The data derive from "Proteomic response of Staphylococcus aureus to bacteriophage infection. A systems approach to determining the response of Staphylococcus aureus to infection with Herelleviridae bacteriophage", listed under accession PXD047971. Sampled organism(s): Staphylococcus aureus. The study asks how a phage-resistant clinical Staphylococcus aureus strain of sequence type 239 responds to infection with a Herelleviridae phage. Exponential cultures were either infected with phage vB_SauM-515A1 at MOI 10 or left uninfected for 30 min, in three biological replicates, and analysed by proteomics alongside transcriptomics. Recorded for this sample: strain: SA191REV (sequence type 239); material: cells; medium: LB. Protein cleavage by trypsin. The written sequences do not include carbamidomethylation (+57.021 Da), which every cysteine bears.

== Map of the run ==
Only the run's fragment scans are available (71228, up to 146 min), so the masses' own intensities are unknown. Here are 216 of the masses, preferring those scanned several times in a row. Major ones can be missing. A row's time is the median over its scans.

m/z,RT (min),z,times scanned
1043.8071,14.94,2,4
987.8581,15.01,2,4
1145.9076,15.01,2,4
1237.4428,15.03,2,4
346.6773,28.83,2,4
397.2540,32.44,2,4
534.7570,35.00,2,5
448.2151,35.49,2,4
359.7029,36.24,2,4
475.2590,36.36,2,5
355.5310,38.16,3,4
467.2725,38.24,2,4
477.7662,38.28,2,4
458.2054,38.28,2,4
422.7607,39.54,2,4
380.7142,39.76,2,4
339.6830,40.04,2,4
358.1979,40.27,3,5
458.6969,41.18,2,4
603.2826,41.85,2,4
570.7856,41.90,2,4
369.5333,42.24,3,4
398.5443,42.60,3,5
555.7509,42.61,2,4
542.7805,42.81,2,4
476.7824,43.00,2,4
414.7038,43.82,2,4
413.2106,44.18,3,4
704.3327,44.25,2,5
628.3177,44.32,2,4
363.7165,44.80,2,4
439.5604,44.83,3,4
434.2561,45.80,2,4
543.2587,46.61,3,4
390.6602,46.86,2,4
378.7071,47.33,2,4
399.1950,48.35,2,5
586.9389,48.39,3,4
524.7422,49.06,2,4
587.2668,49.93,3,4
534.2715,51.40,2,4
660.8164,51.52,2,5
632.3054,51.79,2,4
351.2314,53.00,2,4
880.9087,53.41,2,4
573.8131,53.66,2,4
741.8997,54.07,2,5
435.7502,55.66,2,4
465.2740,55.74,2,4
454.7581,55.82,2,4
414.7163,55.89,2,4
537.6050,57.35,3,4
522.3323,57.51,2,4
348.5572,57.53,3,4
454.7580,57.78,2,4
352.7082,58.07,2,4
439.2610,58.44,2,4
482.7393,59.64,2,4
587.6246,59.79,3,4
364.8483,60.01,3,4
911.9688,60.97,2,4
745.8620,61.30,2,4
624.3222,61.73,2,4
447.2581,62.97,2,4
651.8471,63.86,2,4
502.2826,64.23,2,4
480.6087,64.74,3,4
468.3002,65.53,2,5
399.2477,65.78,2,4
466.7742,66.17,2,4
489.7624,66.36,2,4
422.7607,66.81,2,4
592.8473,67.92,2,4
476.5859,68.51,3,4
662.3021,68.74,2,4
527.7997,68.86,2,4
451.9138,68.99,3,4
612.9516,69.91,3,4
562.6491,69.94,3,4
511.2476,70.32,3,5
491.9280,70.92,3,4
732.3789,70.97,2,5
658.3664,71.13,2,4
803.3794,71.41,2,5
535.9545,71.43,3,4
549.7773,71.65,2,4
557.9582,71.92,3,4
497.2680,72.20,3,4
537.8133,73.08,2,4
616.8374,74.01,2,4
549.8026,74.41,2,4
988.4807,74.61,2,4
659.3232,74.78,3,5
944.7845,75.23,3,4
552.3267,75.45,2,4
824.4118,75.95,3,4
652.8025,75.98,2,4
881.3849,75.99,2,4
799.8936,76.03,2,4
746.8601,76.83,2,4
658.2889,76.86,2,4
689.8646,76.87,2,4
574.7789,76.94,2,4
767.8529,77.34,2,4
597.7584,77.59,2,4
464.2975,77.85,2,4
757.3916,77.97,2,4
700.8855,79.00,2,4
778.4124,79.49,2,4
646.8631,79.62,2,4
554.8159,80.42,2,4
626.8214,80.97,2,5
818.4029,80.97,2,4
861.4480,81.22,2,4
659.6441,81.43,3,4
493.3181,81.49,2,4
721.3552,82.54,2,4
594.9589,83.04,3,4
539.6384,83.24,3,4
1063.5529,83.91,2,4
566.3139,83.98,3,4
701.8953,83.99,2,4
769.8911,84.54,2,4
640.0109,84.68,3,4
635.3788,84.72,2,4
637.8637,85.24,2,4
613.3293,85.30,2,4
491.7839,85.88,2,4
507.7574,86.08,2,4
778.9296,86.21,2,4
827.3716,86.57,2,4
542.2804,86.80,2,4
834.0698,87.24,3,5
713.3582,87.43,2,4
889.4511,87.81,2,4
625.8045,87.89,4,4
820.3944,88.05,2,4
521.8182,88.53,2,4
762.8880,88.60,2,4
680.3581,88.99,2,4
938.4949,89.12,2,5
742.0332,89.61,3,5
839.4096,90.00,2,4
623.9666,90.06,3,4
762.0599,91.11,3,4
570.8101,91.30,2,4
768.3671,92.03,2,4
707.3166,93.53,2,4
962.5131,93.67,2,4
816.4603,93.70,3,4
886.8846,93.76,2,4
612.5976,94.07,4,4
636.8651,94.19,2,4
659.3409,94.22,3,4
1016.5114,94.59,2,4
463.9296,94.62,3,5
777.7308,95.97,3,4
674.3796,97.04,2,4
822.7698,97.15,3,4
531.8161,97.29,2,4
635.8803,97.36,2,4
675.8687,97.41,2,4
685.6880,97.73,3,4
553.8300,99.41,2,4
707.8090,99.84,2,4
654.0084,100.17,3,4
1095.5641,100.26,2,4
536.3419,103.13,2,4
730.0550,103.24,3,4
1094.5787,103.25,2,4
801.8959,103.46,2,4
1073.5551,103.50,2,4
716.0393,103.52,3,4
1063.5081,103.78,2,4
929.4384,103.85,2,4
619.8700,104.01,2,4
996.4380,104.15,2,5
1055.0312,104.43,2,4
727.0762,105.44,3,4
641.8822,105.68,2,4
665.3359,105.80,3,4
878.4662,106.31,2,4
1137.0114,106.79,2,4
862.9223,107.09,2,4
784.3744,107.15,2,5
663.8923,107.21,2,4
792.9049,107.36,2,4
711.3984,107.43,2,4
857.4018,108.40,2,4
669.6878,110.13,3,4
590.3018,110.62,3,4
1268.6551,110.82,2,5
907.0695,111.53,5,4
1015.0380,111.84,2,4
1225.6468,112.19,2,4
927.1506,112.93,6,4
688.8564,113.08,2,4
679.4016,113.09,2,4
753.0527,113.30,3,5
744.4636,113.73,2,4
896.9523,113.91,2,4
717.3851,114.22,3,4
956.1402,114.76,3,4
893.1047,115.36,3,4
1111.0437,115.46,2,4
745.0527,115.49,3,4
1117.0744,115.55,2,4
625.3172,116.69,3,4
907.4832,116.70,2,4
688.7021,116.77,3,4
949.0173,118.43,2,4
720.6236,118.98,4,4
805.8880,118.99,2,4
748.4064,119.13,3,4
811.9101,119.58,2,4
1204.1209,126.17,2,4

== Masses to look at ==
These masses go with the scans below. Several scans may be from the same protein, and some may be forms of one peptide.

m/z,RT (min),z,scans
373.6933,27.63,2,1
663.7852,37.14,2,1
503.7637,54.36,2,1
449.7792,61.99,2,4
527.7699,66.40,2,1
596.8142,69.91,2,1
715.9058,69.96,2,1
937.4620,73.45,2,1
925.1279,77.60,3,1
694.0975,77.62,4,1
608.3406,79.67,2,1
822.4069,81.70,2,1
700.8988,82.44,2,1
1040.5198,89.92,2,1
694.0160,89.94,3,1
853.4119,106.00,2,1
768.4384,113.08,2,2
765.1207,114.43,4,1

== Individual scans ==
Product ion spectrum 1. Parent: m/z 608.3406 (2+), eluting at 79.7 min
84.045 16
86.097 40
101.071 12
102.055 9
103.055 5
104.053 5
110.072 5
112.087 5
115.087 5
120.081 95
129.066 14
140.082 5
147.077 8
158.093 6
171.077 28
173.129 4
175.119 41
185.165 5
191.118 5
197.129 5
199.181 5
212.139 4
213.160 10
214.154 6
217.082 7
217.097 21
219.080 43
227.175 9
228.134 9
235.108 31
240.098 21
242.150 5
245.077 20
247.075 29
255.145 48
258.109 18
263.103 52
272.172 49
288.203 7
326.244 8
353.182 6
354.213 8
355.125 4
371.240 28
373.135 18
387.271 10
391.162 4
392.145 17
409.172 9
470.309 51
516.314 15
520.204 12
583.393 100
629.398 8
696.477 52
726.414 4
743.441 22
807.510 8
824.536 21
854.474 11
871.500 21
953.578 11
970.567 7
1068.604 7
Candidates, best first:
1. FDEQIIVVPR, high, 99%
Peaks accounted for: 84.05 -> immonium E-H2O | 86.10 -> immonium L/I | 101.07 -> immonium Q | 102.06 -> immonium E | 112.09 -> immonium R-NH3 | 120.08 -> immonium F | 158.09 -> y1-NH3 | 175.12 -> y1 | 185.17 -> int IV-CO | 197.13 -> int VP | 199.18 -> int II-CO | 213.16 -> int IV | 214.15 -> int QI-CO | 217.08 -> int DE-CO | 227.18 -> int II | 235.11 -> a2 | 240.10 -> int EQ-H2O | 242.15 -> int QI | 245.08 -> int DE | 255.15 -> y2-NH3 | 258.11 -> int EQ | 263.10 -> b2 | 272.17 -> y2 | 326.24 -> int IIV | 354.21 -> y3-NH3 | 355.13 -> int DEQ-H2O | 371.24 -> y3 | 373.14 -> int DEQ | 392.15 -> b3 | 470.31 -> y4 | 520.20 -> b4 | 583.39 -> y5 | 696.48 -> y6 | 807.51 -> y7-NH3 | 824.54 -> y7 | 953.58 -> y8 | 1068.60 -> y9
Apparently also in the isolation window: DMVQNIEVLR/2 at m/z 608.82, with 247.08 -> b2 | 288.20 -> y2 | 387.27 -> y3 | 516.31 -> y4 | 629.40 -> y5 | 743.44 -> y6 | 871.50 -> y7 | 970.57 -> y8

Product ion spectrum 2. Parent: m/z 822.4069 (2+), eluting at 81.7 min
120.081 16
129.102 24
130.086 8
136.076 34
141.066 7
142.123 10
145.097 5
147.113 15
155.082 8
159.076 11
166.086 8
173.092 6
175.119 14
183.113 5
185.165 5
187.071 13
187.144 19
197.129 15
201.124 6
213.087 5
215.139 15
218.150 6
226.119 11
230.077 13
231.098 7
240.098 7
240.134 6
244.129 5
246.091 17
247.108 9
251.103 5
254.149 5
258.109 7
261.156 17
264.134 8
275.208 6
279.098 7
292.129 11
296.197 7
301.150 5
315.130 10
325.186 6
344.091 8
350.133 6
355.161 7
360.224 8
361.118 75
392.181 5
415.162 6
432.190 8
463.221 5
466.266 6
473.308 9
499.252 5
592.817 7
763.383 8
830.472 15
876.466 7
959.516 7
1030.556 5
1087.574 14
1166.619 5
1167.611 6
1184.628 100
Candidates, best first:
1. MNDVPGAESINEVLR, high, 99%
Peaks accounted for: 175.12 -> y1 | 226.12 -> int PGA | 240.10 -> int GAE-H2O | 246.09 -> b2 | 254.15 -> int VPG | 258.11 -> int GAE | 325.19 -> int VPGA | 344.09 -> b3-NH3 | 355.16 -> int PGAE | 361.12 -> b3 | 592.82 -> y11++ | 830.47 -> y7 | 959.52 -> y8 | 1030.56 -> y9 | 1087.57 -> y10 | 1166.62 -> y11-H2O | 1167.61 -> y11-NH3 | 1184.63 -> y11

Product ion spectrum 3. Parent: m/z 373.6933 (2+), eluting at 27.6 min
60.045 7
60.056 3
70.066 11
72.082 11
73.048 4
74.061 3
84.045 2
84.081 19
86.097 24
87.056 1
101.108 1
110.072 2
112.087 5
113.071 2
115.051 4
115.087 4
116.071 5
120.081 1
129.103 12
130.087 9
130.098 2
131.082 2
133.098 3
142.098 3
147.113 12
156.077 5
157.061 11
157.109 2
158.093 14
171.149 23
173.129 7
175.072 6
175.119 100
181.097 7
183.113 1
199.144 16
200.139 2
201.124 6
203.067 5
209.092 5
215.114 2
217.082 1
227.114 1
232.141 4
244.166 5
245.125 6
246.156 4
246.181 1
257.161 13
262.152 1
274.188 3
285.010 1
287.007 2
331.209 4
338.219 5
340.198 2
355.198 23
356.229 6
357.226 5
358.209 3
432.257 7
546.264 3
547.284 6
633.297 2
Candidates, best first:
1. LSGGGEAR, high, 98%
Peaks accounted for: 60.05 -> immonium S | 84.05 -> immonium E-H2O | 86.10 -> immonium L/I | 112.09 -> immonium R-NH3 | 157.11 -> y1-H2O | 158.09 -> y1-NH3 | 173.13 -> a2 | 175.12 -> y1 | 183.11 -> b2-H2O | 201.12 -> b2 | 245.13 -> y5++ | 246.16 -> y2 | 546.26 -> y6 | 633.30 -> y7

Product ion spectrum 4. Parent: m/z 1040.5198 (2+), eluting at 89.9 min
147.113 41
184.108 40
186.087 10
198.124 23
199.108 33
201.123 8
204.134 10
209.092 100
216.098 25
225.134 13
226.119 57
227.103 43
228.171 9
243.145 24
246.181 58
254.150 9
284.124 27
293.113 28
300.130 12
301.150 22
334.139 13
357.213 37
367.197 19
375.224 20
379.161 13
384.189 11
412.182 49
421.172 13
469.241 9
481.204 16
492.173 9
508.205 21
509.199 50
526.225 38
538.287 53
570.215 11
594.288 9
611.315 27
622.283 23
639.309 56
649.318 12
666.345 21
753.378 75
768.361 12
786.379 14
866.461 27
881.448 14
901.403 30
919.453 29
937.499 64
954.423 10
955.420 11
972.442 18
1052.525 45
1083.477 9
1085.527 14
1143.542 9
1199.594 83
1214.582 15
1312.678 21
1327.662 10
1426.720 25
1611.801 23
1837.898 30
Candidates, best first:
1. NKPEGQNIFDALSQYEVK, high, 99%
Peaks accounted for: 147.11 -> y1 | 186.09 -> int GQ | 199.11 -> int PE-CO | 201.12 -> int LS | 209.09 -> int PE-H2O | 216.10 -> int SQ | 225.13 -> b2-H2O | 226.12 -> b2-NH3 | 227.10 -> int PE | 228.17 -> y2-H2O | 243.15 -> b2 | 246.18 -> y2 | 284.12 -> int PEG | 293.11 -> int YE | 300.13 -> int GQN | 334.14 -> int FDA | 357.21 -> y3-H2O | 375.22 -> y3 | 379.16 -> int SQY | 412.18 -> int PEGQ | 421.17 -> int QYE | 469.24 -> b4 | 508.21 -> int SQYE | 526.23 -> int PEGQN | 538.29 -> y4 | 639.31 -> int PEGQNI | 649.32 -> y5-NH3 | 666.35 -> y5 | 753.38 -> y6 | 768.36 -> b7 | 866.46 -> y7 | 881.45 -> b8 | 919.45 -> y16++ | 937.50 -> y8 | 1052.53 -> y9 | 1143.54 -> b10 | 1199.59 -> y10 | 1214.58 -> b11 | 1312.68 -> y11 | 1327.66 -> b12 | 1426.72 -> y12 | 1611.80 -> y14 | 1837.90 -> y16

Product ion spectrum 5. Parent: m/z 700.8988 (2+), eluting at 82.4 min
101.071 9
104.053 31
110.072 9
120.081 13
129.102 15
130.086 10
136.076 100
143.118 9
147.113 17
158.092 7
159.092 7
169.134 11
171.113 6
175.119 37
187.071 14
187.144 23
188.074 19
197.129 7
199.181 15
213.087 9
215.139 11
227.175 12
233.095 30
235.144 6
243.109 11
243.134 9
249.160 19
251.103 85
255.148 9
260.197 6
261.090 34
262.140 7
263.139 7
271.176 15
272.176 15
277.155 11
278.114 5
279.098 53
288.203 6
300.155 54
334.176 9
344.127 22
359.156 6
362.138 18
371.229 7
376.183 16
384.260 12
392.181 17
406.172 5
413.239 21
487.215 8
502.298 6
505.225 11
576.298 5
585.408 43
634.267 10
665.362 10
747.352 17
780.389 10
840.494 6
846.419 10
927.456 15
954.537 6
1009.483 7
Candidates, best first:
1. GLYINGPANQLIK, low, 40%
2. GLYINGPANQLLK, low, 40%
Mass alone cannot separate the I and L versions.
Peaks accounted for (best match): 101.07 -> immonium Q | 129.10 -> y1-H2O | 130.09 -> y1-NH3 | 136.08 -> immonium Y | 143.12 -> a2 | 147.11 -> y1 | 171.11 -> b2 | 260.20 -> y2 | 334.18 -> b3 | 840.49 -> y8 | 954.54 -> y9
Apparently also in the isolation window: DYLYVLEENDK/2 at m/z 700.83, with 262.14 -> y2 | 279.10 -> b2 | 376.18 -> y3 | 392.18 -> b3 | 505.23 -> y4 | 634.27 -> y5 | 747.35 -> y6 | 846.42 -> y7 | 1009.48 -> y8

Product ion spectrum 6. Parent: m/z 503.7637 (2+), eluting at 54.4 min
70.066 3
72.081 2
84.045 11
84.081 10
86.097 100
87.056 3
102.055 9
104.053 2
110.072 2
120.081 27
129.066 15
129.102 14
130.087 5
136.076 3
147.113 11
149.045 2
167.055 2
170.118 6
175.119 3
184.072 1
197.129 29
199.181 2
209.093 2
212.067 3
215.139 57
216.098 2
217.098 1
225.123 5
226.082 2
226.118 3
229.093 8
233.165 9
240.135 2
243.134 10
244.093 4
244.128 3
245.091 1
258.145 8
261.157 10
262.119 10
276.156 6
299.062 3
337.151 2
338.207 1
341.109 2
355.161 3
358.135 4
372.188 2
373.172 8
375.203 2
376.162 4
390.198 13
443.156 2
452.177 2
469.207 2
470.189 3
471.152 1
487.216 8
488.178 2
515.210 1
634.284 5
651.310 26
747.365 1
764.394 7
Candidates, best first:
1. EIIFNNEK, high, 98%
Peaks accounted for: 84.05 -> immonium E-H2O | 84.08 -> immonium K-NH3 | 86.10 -> immonium L/I | 87.06 -> immonium N | 102.06 -> a1 | 120.08 -> immonium F | 129.10 -> y1-H2O | 130.09 -> y1-NH3 | 147.11 -> y1 | 215.14 -> a2 | 216.10 -> int NE-CO | 225.12 -> b2-H2O | 226.08 -> int NE-H2O | 229.09 -> int NN | 243.13 -> b2 | 244.09 -> int NE | 258.15 -> y2-H2O | 262.12 -> int FN | 276.16 -> y2 | 338.21 -> b3-H2O | 358.14 -> int NNE | 372.19 -> y3-H2O | 373.17 -> y3-NH3 | 375.20 -> int IFN | 376.16 -> int FNN | 390.20 -> y3 | 487.22 -> y4-NH3 | 634.28 -> y5-NH3 | 651.31 -> y5 | 747.37 -> y6-NH3 | 764.39 -> y6

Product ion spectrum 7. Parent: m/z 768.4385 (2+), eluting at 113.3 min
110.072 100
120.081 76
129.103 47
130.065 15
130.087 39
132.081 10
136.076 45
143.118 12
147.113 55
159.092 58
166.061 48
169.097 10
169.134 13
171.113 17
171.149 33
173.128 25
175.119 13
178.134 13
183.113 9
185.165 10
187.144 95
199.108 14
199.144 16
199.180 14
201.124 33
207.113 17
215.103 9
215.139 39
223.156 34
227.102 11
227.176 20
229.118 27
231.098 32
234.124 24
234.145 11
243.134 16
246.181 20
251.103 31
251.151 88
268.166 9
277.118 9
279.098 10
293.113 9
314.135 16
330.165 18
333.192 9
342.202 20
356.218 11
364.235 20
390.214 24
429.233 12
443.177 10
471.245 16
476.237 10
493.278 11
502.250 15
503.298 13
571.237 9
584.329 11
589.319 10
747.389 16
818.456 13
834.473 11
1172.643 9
Candidates, best first:
1. IHIELLDLLDDVK, high, 99%
Peaks accounted for: 110.07 -> immonium H | 129.10 -> y1-H2O | 130.09 -> y1-NH3 | 147.11 -> y1 | 223.16 -> a2 | 246.18 -> y2 | 251.15 -> b2 | 342.20 -> int LLD | 356.22 -> int IEL | 364.24 -> b3 | 471.25 -> int ELLD | 476.24 -> y4 | 493.28 -> b4 | 589.32 -> y5 | 834.47 -> b7 | 1172.64 -> y10

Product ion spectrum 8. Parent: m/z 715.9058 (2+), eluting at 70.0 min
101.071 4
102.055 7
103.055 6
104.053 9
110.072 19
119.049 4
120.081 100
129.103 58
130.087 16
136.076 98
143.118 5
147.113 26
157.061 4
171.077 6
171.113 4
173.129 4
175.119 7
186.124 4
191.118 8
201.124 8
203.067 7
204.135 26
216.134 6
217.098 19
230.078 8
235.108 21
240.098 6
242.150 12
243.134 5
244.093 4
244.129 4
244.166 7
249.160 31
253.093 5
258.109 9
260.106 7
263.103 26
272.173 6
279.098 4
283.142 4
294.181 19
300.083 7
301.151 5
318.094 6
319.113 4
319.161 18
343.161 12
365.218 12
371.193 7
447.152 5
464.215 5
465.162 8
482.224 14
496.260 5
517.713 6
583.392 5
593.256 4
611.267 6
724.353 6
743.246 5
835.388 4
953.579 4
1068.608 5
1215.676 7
Relative to scan 1, the neutral mass is about 215.13 Da heavier. Recurring here: that scan's y1, y2, y5, y8 and y9.
Candidates, best first:
1. SKFDEQIIVVPR, high, 98%
Peaks accounted for: 101.07 -> immonium Q | 102.06 -> immonium E | 120.08 -> immonium F | 175.12 -> y1 | 216.13 -> b2 | 272.17 -> y2 | 583.39 -> y5 | 953.58 -> y8 | 1068.61 -> y9 | 1215.68 -> y10

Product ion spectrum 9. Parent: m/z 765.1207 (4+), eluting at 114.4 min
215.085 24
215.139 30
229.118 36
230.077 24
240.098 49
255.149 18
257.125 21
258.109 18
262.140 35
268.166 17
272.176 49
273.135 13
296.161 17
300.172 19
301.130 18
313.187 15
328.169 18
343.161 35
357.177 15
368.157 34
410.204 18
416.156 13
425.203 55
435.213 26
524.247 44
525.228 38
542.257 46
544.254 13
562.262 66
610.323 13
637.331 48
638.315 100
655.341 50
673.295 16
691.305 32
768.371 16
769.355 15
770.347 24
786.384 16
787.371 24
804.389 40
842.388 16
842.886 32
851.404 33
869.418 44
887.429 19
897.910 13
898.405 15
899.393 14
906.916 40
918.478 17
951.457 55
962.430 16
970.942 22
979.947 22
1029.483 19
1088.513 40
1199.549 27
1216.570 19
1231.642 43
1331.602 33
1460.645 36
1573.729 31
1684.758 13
Candidates, best first:
1. QAIDNIMTIVEQQLEDQHFLEHYDK, high, 99%
Peaks accounted for: 215.14 -> int TI | 229.12 -> int ID | 230.08 -> int DN | 240.10 -> int EQ-H2O | 257.13 -> int QQ | 258.11 -> int EQ | 262.14 -> y2 | 273.14 -> int HY-CO | 296.16 -> b3-NH3 | 301.13 -> int HY | 313.19 -> b3 | 343.16 -> int IDN | 357.18 -> int VEQ | 410.20 -> b4-H2O | 416.16 -> int HYD | 425.20 -> y3 | 524.25 -> b5-H2O | 525.23 -> b5-NH3 | 542.26 -> b5 | 544.25 -> y4-H2O | 562.26 -> y4 | 637.33 -> b6-H2O | 638.32 -> b6-NH3 | 655.34 -> b6 | 673.30 -> y5-H2O | 691.31 -> y5 | 768.37 -> b7-H2O | 769.36 -> b7-NH3 | 786.38 -> b7 | 787.37 -> y12++ | 804.39 -> y6 | 842.39 -> y13-H2O++ | 842.89 -> y13-NH3++ | 851.40 -> y13++ | 869.42 -> b8-H2O | 887.43 -> b8 | 906.92 -> y14-NH3++ | 951.46 -> y7 | 970.94 -> y15-H2O++ | 979.95 -> y15++ | 1029.48 -> y16++ | 1088.51 -> y8 | 1199.55 -> y9-NH3 | 1216.57 -> y9 | 1331.60 -> y10 | 1460.65 -> y11 | 1573.73 -> y12 | 1684.76 -> y13-NH3

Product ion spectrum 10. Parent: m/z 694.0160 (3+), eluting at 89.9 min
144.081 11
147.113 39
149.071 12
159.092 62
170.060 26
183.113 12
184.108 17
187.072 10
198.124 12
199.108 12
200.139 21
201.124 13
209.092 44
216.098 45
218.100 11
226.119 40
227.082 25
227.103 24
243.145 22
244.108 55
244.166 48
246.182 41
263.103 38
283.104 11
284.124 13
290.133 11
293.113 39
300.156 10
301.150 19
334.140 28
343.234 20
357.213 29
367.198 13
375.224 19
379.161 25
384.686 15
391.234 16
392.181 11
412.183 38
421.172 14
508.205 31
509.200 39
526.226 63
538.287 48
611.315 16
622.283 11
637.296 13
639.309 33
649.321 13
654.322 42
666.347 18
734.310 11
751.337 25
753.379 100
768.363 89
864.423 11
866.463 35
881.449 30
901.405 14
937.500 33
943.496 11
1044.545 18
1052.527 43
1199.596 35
Same neutral mass as scan 4, in a different charge state and at about the same time. Recurring here: scan 4's y3, y4, y5, y6, y7, y8, y9 and y10.
Candidates, best first:
1. NKPEGQNIFDALSQYEVK, high, 99%
Peaks accounted for: 147.11 -> y1 | 183.11 -> int LS-H2O | 187.07 -> int EG | 199.11 -> int PE-CO | 201.12 -> int LS | 209.09 -> int PE-H2O | 216.10 -> int SQ | 226.12 -> b2-NH3 | 227.10 -> int PE | 243.15 -> b2 | 246.18 -> y2 | 263.10 -> int FD | 284.12 -> int PEG | 293.11 -> int YE | 300.16 -> int DAL | 334.14 -> int FDA | 357.21 -> y3-H2O | 375.22 -> y3 | 379.16 -> int SQY | 384.69 -> b7++ | 392.18 -> int YEV | 412.18 -> int PEGQ | 421.17 -> int QYE | 508.21 -> int SQYE | 526.23 -> int PEGQN | 538.29 -> y4 | 637.30 -> b6-NH3 | 639.31 -> int PEGQNI | 649.32 -> y5-NH3 | 654.32 -> b6 | 666.35 -> y5 | 751.34 -> b7-NH3 | 753.38 -> y6 | 768.36 -> b7 | 864.42 -> b8-NH3 | 866.46 -> y7 | 881.45 -> b8 | 937.50 -> y8 | 1052.53 -> y9 | 1199.60 -> y10

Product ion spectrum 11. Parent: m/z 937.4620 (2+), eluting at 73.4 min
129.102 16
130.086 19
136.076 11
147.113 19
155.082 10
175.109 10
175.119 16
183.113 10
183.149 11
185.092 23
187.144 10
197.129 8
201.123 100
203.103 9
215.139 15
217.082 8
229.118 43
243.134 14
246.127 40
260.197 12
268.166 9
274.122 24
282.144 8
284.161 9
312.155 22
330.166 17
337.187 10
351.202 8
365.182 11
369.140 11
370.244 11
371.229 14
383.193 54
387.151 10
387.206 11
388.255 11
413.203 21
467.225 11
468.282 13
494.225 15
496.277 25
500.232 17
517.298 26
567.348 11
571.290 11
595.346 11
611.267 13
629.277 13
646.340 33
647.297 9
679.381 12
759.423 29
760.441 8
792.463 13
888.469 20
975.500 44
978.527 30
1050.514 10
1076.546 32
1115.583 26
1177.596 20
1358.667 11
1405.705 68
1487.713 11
Candidates, best first:
1. CLLENEHGEILVYER, high, 99%
Peaks accounted for: 136.08 -> immonium Y | 175.12 -> y1 | 246.13 -> a2 | 274.12 -> b2 | 387.21 -> b3 | 467.23 -> y3 | 679.38 -> y5 | 792.46 -> y6 | 978.53 -> y8 | 1115.58 -> y9 | 1358.67 -> y11 | 1487.71 -> y12

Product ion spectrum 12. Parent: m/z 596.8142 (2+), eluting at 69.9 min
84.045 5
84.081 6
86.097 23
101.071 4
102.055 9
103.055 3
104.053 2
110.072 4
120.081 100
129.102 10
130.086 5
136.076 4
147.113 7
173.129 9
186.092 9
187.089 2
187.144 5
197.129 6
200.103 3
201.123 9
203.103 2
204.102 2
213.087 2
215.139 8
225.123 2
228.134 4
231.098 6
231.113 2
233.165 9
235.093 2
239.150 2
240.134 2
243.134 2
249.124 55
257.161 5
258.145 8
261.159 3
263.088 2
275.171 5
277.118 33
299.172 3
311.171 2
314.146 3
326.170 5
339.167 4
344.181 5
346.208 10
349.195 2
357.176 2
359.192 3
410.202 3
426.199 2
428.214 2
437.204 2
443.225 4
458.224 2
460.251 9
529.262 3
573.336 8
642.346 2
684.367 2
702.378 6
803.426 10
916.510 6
Candidates, best first:
1. FELTELNAQK, high, 99%
Peaks accounted for: 84.05 -> immonium E-H2O | 84.08 -> immonium K-NH3 | 86.10 -> immonium L/I | 101.07 -> immonium Q | 102.06 -> immonium E | 120.08 -> immonium F | 129.10 -> y1-H2O | 130.09 -> y1-NH3 | 147.11 -> y1 | 187.14 -> int LT-CO | 197.13 -> int LT-H2O | 200.10 -> int AQ | 203.10 -> int TE-CO | 213.09 -> int TE-H2O | 215.14 -> int LT | 225.12 -> int EL-H2O | 228.13 -> int LN | 231.10 -> int TE | 243.13 -> int EL | 249.12 -> a2 | 257.16 -> y2-H2O | 258.15 -> y2-NH3 | 275.17 -> y2 | 277.12 -> b2 | 299.17 -> int LNA | 314.15 -> int NAQ | 326.17 -> int ELT-H2O | 339.17 -> int ELN-H2O | 344.18 -> int ELT | 346.21 -> y3 | 357.18 -> int ELN | 428.21 -> int ELNA | 443.23 -> y4-NH3 | 458.22 -> int TELN | 460.25 -> y4 | 573.34 -> y5 | 684.37 -> y6-H2O | 702.38 -> y6 | 803.43 -> y7 | 916.51 -> y8

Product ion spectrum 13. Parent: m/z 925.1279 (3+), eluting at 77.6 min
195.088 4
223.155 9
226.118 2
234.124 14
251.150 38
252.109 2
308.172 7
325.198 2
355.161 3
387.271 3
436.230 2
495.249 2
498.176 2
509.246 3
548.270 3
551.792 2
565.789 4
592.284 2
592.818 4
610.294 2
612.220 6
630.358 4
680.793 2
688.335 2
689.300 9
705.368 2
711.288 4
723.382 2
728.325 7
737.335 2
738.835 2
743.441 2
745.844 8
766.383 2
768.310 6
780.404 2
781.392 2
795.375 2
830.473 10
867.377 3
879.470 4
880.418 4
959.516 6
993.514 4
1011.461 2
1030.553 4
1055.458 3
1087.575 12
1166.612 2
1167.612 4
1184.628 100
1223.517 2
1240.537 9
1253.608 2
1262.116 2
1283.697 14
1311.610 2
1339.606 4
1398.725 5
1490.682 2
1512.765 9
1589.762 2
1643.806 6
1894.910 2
Relative to scan 2, this peptide measures about 1129.56 Da heavier. Recurring here: scan 2's y7, y8, y9, y10, y11 and y11++. Shifted by that mass: that scan's b3 to 1490.68 (b15 here).
Candidates, best first:
1. LHGQSSIGVGGHMNDVPGAESINEVLR, high, 99%
Peaks accounted for: 195.09 -> int HG | 223.16 -> a2 | 226.12 -> int PGA | 251.15 -> b2 | 252.11 -> int GGH | 308.17 -> b3 | 355.16 -> int PGAE | 387.27 -> y3 | 436.23 -> b4 | 498.18 -> int HMND | 565.79 -> b12++ | 592.28 -> b6-H2O | 592.82 -> y11++ | 610.29 -> b6 | 630.36 -> y5 | 688.34 -> b14++ | 705.37 -> b7-H2O | 723.38 -> b7 | 737.34 -> b15-NH3++ | 743.44 -> y6 | 745.84 -> b15++ | 780.40 -> b8 | 795.38 -> b16++ | 830.47 -> y7 | 879.47 -> b9 | 959.52 -> y8 | 993.51 -> b11 | 1030.55 -> y9 | 1087.58 -> y10 | 1166.61 -> y11-H2O | 1184.63 -> y11 | 1253.61 -> y25-NH3++ | 1262.12 -> y25++ | 1283.70 -> y12 | 1398.73 -> y13 | 1490.68 -> b15 | 1512.77 -> y14 | 1589.76 -> b16 | 1643.81 -> y15 | 1894.91 -> y18

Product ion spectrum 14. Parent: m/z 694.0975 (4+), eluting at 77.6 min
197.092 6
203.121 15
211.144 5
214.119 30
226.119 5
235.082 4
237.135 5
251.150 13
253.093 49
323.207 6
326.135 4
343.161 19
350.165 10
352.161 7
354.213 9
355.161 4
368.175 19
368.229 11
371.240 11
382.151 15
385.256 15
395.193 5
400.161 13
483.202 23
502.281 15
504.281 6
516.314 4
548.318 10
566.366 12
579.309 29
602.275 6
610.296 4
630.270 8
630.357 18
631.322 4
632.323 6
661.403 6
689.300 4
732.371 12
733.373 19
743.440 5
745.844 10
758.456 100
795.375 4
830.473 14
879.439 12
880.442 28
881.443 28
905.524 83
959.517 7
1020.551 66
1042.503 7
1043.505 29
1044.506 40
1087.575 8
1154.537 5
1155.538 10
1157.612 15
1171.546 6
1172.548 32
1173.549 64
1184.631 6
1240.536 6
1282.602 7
The same neutral mass as scan 13, in a different charge state and at about the same time. Recurring here: scan 13's b15++, b16++, y5, y6, y7, y8, y10 and y11.
Candidates, best first:
1. LHGQSSIGVGGHMNDVPGAESINEVLR, fairly high, 90%
Peaks accounted for: 251.15 -> b2 | 516.31 -> y4 | 610.30 -> b6 | 630.36 -> y5 | 743.44 -> y6 | 745.84 -> b15++ | 795.38 -> b16++ | 830.47 -> y7 | 959.52 -> y8 | 1087.58 -> y10 | 1184.63 -> y11
Apparently also in the isolation window: MVHDFPIYPIR/2 at m/z 694.36, with 368.18 -> b3 | 385.26 -> y3 | 483.20 -> b4 | 548.32 -> y4 | 630.27 -> b5 | 661.40 -> y5 | 758.46 -> y6 | 905.52 -> y7 | 1020.55 -> y8 | 1157.61 -> y9

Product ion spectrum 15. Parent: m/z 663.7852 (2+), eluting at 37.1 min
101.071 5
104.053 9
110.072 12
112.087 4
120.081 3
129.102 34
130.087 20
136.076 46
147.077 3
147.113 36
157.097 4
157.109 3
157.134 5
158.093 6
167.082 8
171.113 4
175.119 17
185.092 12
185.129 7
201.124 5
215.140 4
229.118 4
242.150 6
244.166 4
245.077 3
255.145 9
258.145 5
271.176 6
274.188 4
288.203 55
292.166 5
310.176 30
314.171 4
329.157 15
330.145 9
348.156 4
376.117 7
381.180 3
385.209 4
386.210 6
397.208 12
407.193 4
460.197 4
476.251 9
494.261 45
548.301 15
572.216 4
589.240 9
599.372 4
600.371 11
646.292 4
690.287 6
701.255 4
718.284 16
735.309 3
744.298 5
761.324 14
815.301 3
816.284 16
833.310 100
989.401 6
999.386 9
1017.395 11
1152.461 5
Candidates, best first:
1. RGDMEEDPSYK, high, 99%
Peaks accounted for: 104.05 -> immonium M | 112.09 -> immonium R-NH3 | 129.10 -> y1-H2O | 130.09 -> y1-NH3 | 136.08 -> immonium Y | 147.11 -> y1 | 157.10 -> int PS-CO | 167.08 -> int PS-H2O | 185.09 -> int PS | 245.08 -> int ED | 292.17 -> y2-H2O | 310.18 -> y2 | 329.16 -> b3 | 330.15 -> int PSY-H2O | 348.16 -> int PSY | 376.12 -> int DME | 397.21 -> y3 | 460.20 -> b4 | 476.25 -> y4-H2O | 494.26 -> y4 | 572.22 -> b5-NH3 | 589.24 -> b5 | 690.29 -> a6 | 701.26 -> b6-NH3 | 718.28 -> b6 | 815.30 -> b7-H2O | 816.28 -> b7-NH3 | 833.31 -> b7 | 989.40 -> a9 | 999.39 -> b9-H2O | 1017.40 -> b9 | 1152.46 -> y10-H2O

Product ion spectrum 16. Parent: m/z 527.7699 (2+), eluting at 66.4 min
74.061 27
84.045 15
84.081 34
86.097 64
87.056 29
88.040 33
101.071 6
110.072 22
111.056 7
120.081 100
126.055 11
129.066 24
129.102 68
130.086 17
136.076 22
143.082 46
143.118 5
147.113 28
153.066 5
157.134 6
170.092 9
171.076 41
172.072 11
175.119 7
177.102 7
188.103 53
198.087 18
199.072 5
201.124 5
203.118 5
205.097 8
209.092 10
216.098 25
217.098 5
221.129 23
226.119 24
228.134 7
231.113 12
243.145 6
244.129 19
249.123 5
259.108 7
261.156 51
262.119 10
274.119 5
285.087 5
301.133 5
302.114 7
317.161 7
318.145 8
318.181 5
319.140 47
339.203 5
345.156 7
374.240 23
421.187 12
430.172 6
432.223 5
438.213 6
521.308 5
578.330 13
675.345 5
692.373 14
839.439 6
Candidates, best first:
1. NTFNGFLNK, high, 99%
Peaks accounted for: 74.06 -> immonium T | 84.08 -> immonium K-NH3 | 86.10 -> immonium L/I | 87.06 -> a1 | 120.08 -> immonium F | 129.10 -> y1-H2O | 130.09 -> y1-NH3 | 147.11 -> y1 | 172.07 -> int NG | 177.10 -> int GF-CO | 188.10 -> a2 | 198.09 -> b2-H2O | 199.07 -> b2-NH3 | 205.10 -> int GF | 216.10 -> b2 | 221.13 -> int TF-CO | 228.13 -> int LN | 231.11 -> int TF-H2O | 243.15 -> y2-H2O | 244.13 -> y2-NH3 | 249.12 -> int TF | 261.16 -> y2 | 262.12 -> int FN | 318.18 -> int GFL | 319.14 -> int FNG | 345.16 -> b3-H2O | 374.24 -> y3 | 432.22 -> int NGFL | 521.31 -> y4 | 578.33 -> y5 | 675.35 -> y6-NH3 | 692.37 -> y6 | 839.44 -> y7

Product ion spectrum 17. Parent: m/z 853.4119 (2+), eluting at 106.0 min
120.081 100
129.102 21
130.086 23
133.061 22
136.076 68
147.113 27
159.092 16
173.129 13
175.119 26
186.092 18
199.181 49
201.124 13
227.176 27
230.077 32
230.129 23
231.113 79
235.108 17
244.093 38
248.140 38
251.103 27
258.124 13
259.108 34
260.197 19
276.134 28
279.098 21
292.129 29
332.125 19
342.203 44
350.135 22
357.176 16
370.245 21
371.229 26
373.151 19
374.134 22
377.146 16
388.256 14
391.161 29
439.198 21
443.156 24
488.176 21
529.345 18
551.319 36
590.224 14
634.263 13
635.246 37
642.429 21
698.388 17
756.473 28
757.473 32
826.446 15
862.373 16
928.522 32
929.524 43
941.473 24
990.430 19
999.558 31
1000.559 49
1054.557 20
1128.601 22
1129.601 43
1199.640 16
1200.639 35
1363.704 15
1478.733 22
Candidates, best first:
1. QFDNFLDQFYQIK, high, 99%
Peaks accounted for: 120.08 -> immonium F | 129.10 -> y1-H2O | 130.09 -> y1-NH3 | 136.08 -> immonium Y | 147.11 -> y1 | 248.14 -> a2 | 258.12 -> b2-H2O | 259.11 -> b2-NH3 | 260.20 -> y2 | 276.13 -> b2 | 357.18 -> int LDQ | 370.25 -> y3-H2O | 371.23 -> y3-NH3 | 373.15 -> b3-H2O | 374.13 -> b3-NH3 | 377.15 -> int FDN | 388.26 -> y3 | 391.16 -> b3 | 439.20 -> int QFY | 488.18 -> b4-NH3 | 551.32 -> y4 | 634.26 -> b5-H2O | 635.25 -> b5-NH3 | 698.39 -> y5 | 826.45 -> y6 | 862.37 -> b7-H2O | 941.47 -> y7 | 990.43 -> b8-H2O | 1054.56 -> y8
Apparently also in the isolation window: LLDYAEAGDNIGALLR/2 at m/z 852.45, with 175.12 -> y1 | 227.18 -> b2 | 342.20 -> b3 | 529.35 -> y5 | 642.43 -> y6 | 756.47 -> y7 | 928.52 -> y9 | 999.56 -> y10 | 1128.60 -> y11 | 1199.64 -> y12

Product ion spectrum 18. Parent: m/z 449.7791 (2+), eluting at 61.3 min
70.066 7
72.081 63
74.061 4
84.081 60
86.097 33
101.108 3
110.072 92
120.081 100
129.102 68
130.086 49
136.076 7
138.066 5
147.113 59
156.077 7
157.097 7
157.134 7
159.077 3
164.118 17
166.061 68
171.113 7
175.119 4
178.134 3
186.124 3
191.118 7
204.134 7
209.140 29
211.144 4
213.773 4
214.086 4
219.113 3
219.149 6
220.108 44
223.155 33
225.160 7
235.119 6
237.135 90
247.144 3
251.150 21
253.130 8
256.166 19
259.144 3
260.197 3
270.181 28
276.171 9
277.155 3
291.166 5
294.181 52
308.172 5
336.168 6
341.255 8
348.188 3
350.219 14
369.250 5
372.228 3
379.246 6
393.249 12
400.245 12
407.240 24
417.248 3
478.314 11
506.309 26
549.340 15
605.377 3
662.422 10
Candidates, best first:
1. VHIGVVFK, high, 99%
Peaks accounted for: 72.08 -> immonium V | 84.08 -> immonium K-NH3 | 86.10 -> immonium L/I | 101.11 -> immonium K | 110.07 -> immonium H | 120.08 -> immonium F | 129.10 -> y1-H2O | 130.09 -> y1-NH3 | 147.11 -> y1 | 157.10 -> int GV | 171.11 -> int IG | 209.14 -> a2 | 219.15 -> int VF-CO | 223.16 -> int HI-CO | 237.14 -> b2 | 247.14 -> int VF | 251.15 -> int HI | 256.17 -> int GVV | 270.18 -> int IGV | 276.17 -> y2-H2O | 277.16 -> y2-NH3 | 294.18 -> y2 | 308.17 -> int HIG | 350.22 -> b3 | 369.25 -> int IGVV | 379.25 -> a4 | 393.25 -> y3 | 400.25 -> y7++ | 407.24 -> b4 | 478.31 -> a5 | 506.31 -> b5 | 549.34 -> y5 | 605.38 -> b6 | 662.42 -> y6

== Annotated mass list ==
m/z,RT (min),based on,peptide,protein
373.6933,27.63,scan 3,LSGGGEAR,Nudix hydrolase domain-containing protein (A0A6N2YL06)
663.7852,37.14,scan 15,RGDMEEDPSYK,Nudix hydrolase domain-containing protein (A0A6N2YL06)
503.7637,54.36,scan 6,EIIFNNEK,Nudix hydrolase domain-containing protein (A0A6N2YL06)
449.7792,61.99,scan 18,VHIGVVFK,Nudix hydrolase domain-containing protein (A0A6N2YL06)
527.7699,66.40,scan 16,NTFNGFLNK,Nudix hydrolase domain-containing protein (A0A6N2YL06)
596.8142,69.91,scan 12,FELTELNAQK,Uncharacterized protein (A0A6A9GT12)
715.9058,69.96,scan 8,SKFDEQIIVVPR,Nudix hydrolase domain-containing protein (A0A6N2YL06)
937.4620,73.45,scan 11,CLLENEHGEILVYER,Nudix hydrolase domain-containing protein (A0A6N2YL06)
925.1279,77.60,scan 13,LHGQSSIGVGGHMNDVPGAESINEVLR,Nudix hydrolase domain-containing protein (A0A6N2YL06)
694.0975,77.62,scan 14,LHGQSSIGVGGHMNDVPGAESINEVLR,Nudix hydrolase domain-containing protein (A0A6N2YL06)
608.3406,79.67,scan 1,FDEQIIVVPR,Nudix hydrolase domain-containing protein (A0A6N2YL06)
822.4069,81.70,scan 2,MNDVPGAESINEVLR,Nudix hydrolase domain-containing protein (A0A6N2YL06)
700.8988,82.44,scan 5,GLYINGPANQLIK (only a guess),"Uncharacterized protein (A0A6A9GT12), if the peptide is right"
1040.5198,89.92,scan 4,NKPEGQNIFDALSQYEVK,Nudix hydrolase domain-containing protein (A0A6N2YL06)
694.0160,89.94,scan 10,NKPEGQNIFDALSQYEVK,Nudix hydrolase domain-containing protein (A0A6N2YL06)
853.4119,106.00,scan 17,QFDNFLDQFYQIK,Uncharacterized protein (A0A6A9GT12)
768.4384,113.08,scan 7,IHIELLDLLDDVK,Uncharacterized protein (A0A6A9GT12)
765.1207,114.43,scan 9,QAIDNIMTIVEQQLEDQHFLEHYDK,Uncharacterized protein (A0A6A9GT12)

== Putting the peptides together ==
- Scans 1, 2, 3, 4, 6, 8, 10, 11, 13, 14, 15, 16 and 18: 11 peptides of Nudix hydrolase domain-containing protein (SALFYP88_00457, A0A6N2YL06). These scans cover residues 2-48, 50-60, 66-115 and 152-159 of its 202 residues.
- Scans 7, 9, 12 and 17: 4 peptides of Uncharacterized protein (GAY51_05125, A0A6A9GT12). These scans cover residues 9-31, 57-81 and 106-118 of its 139 residues. Scan 5 may belong here too.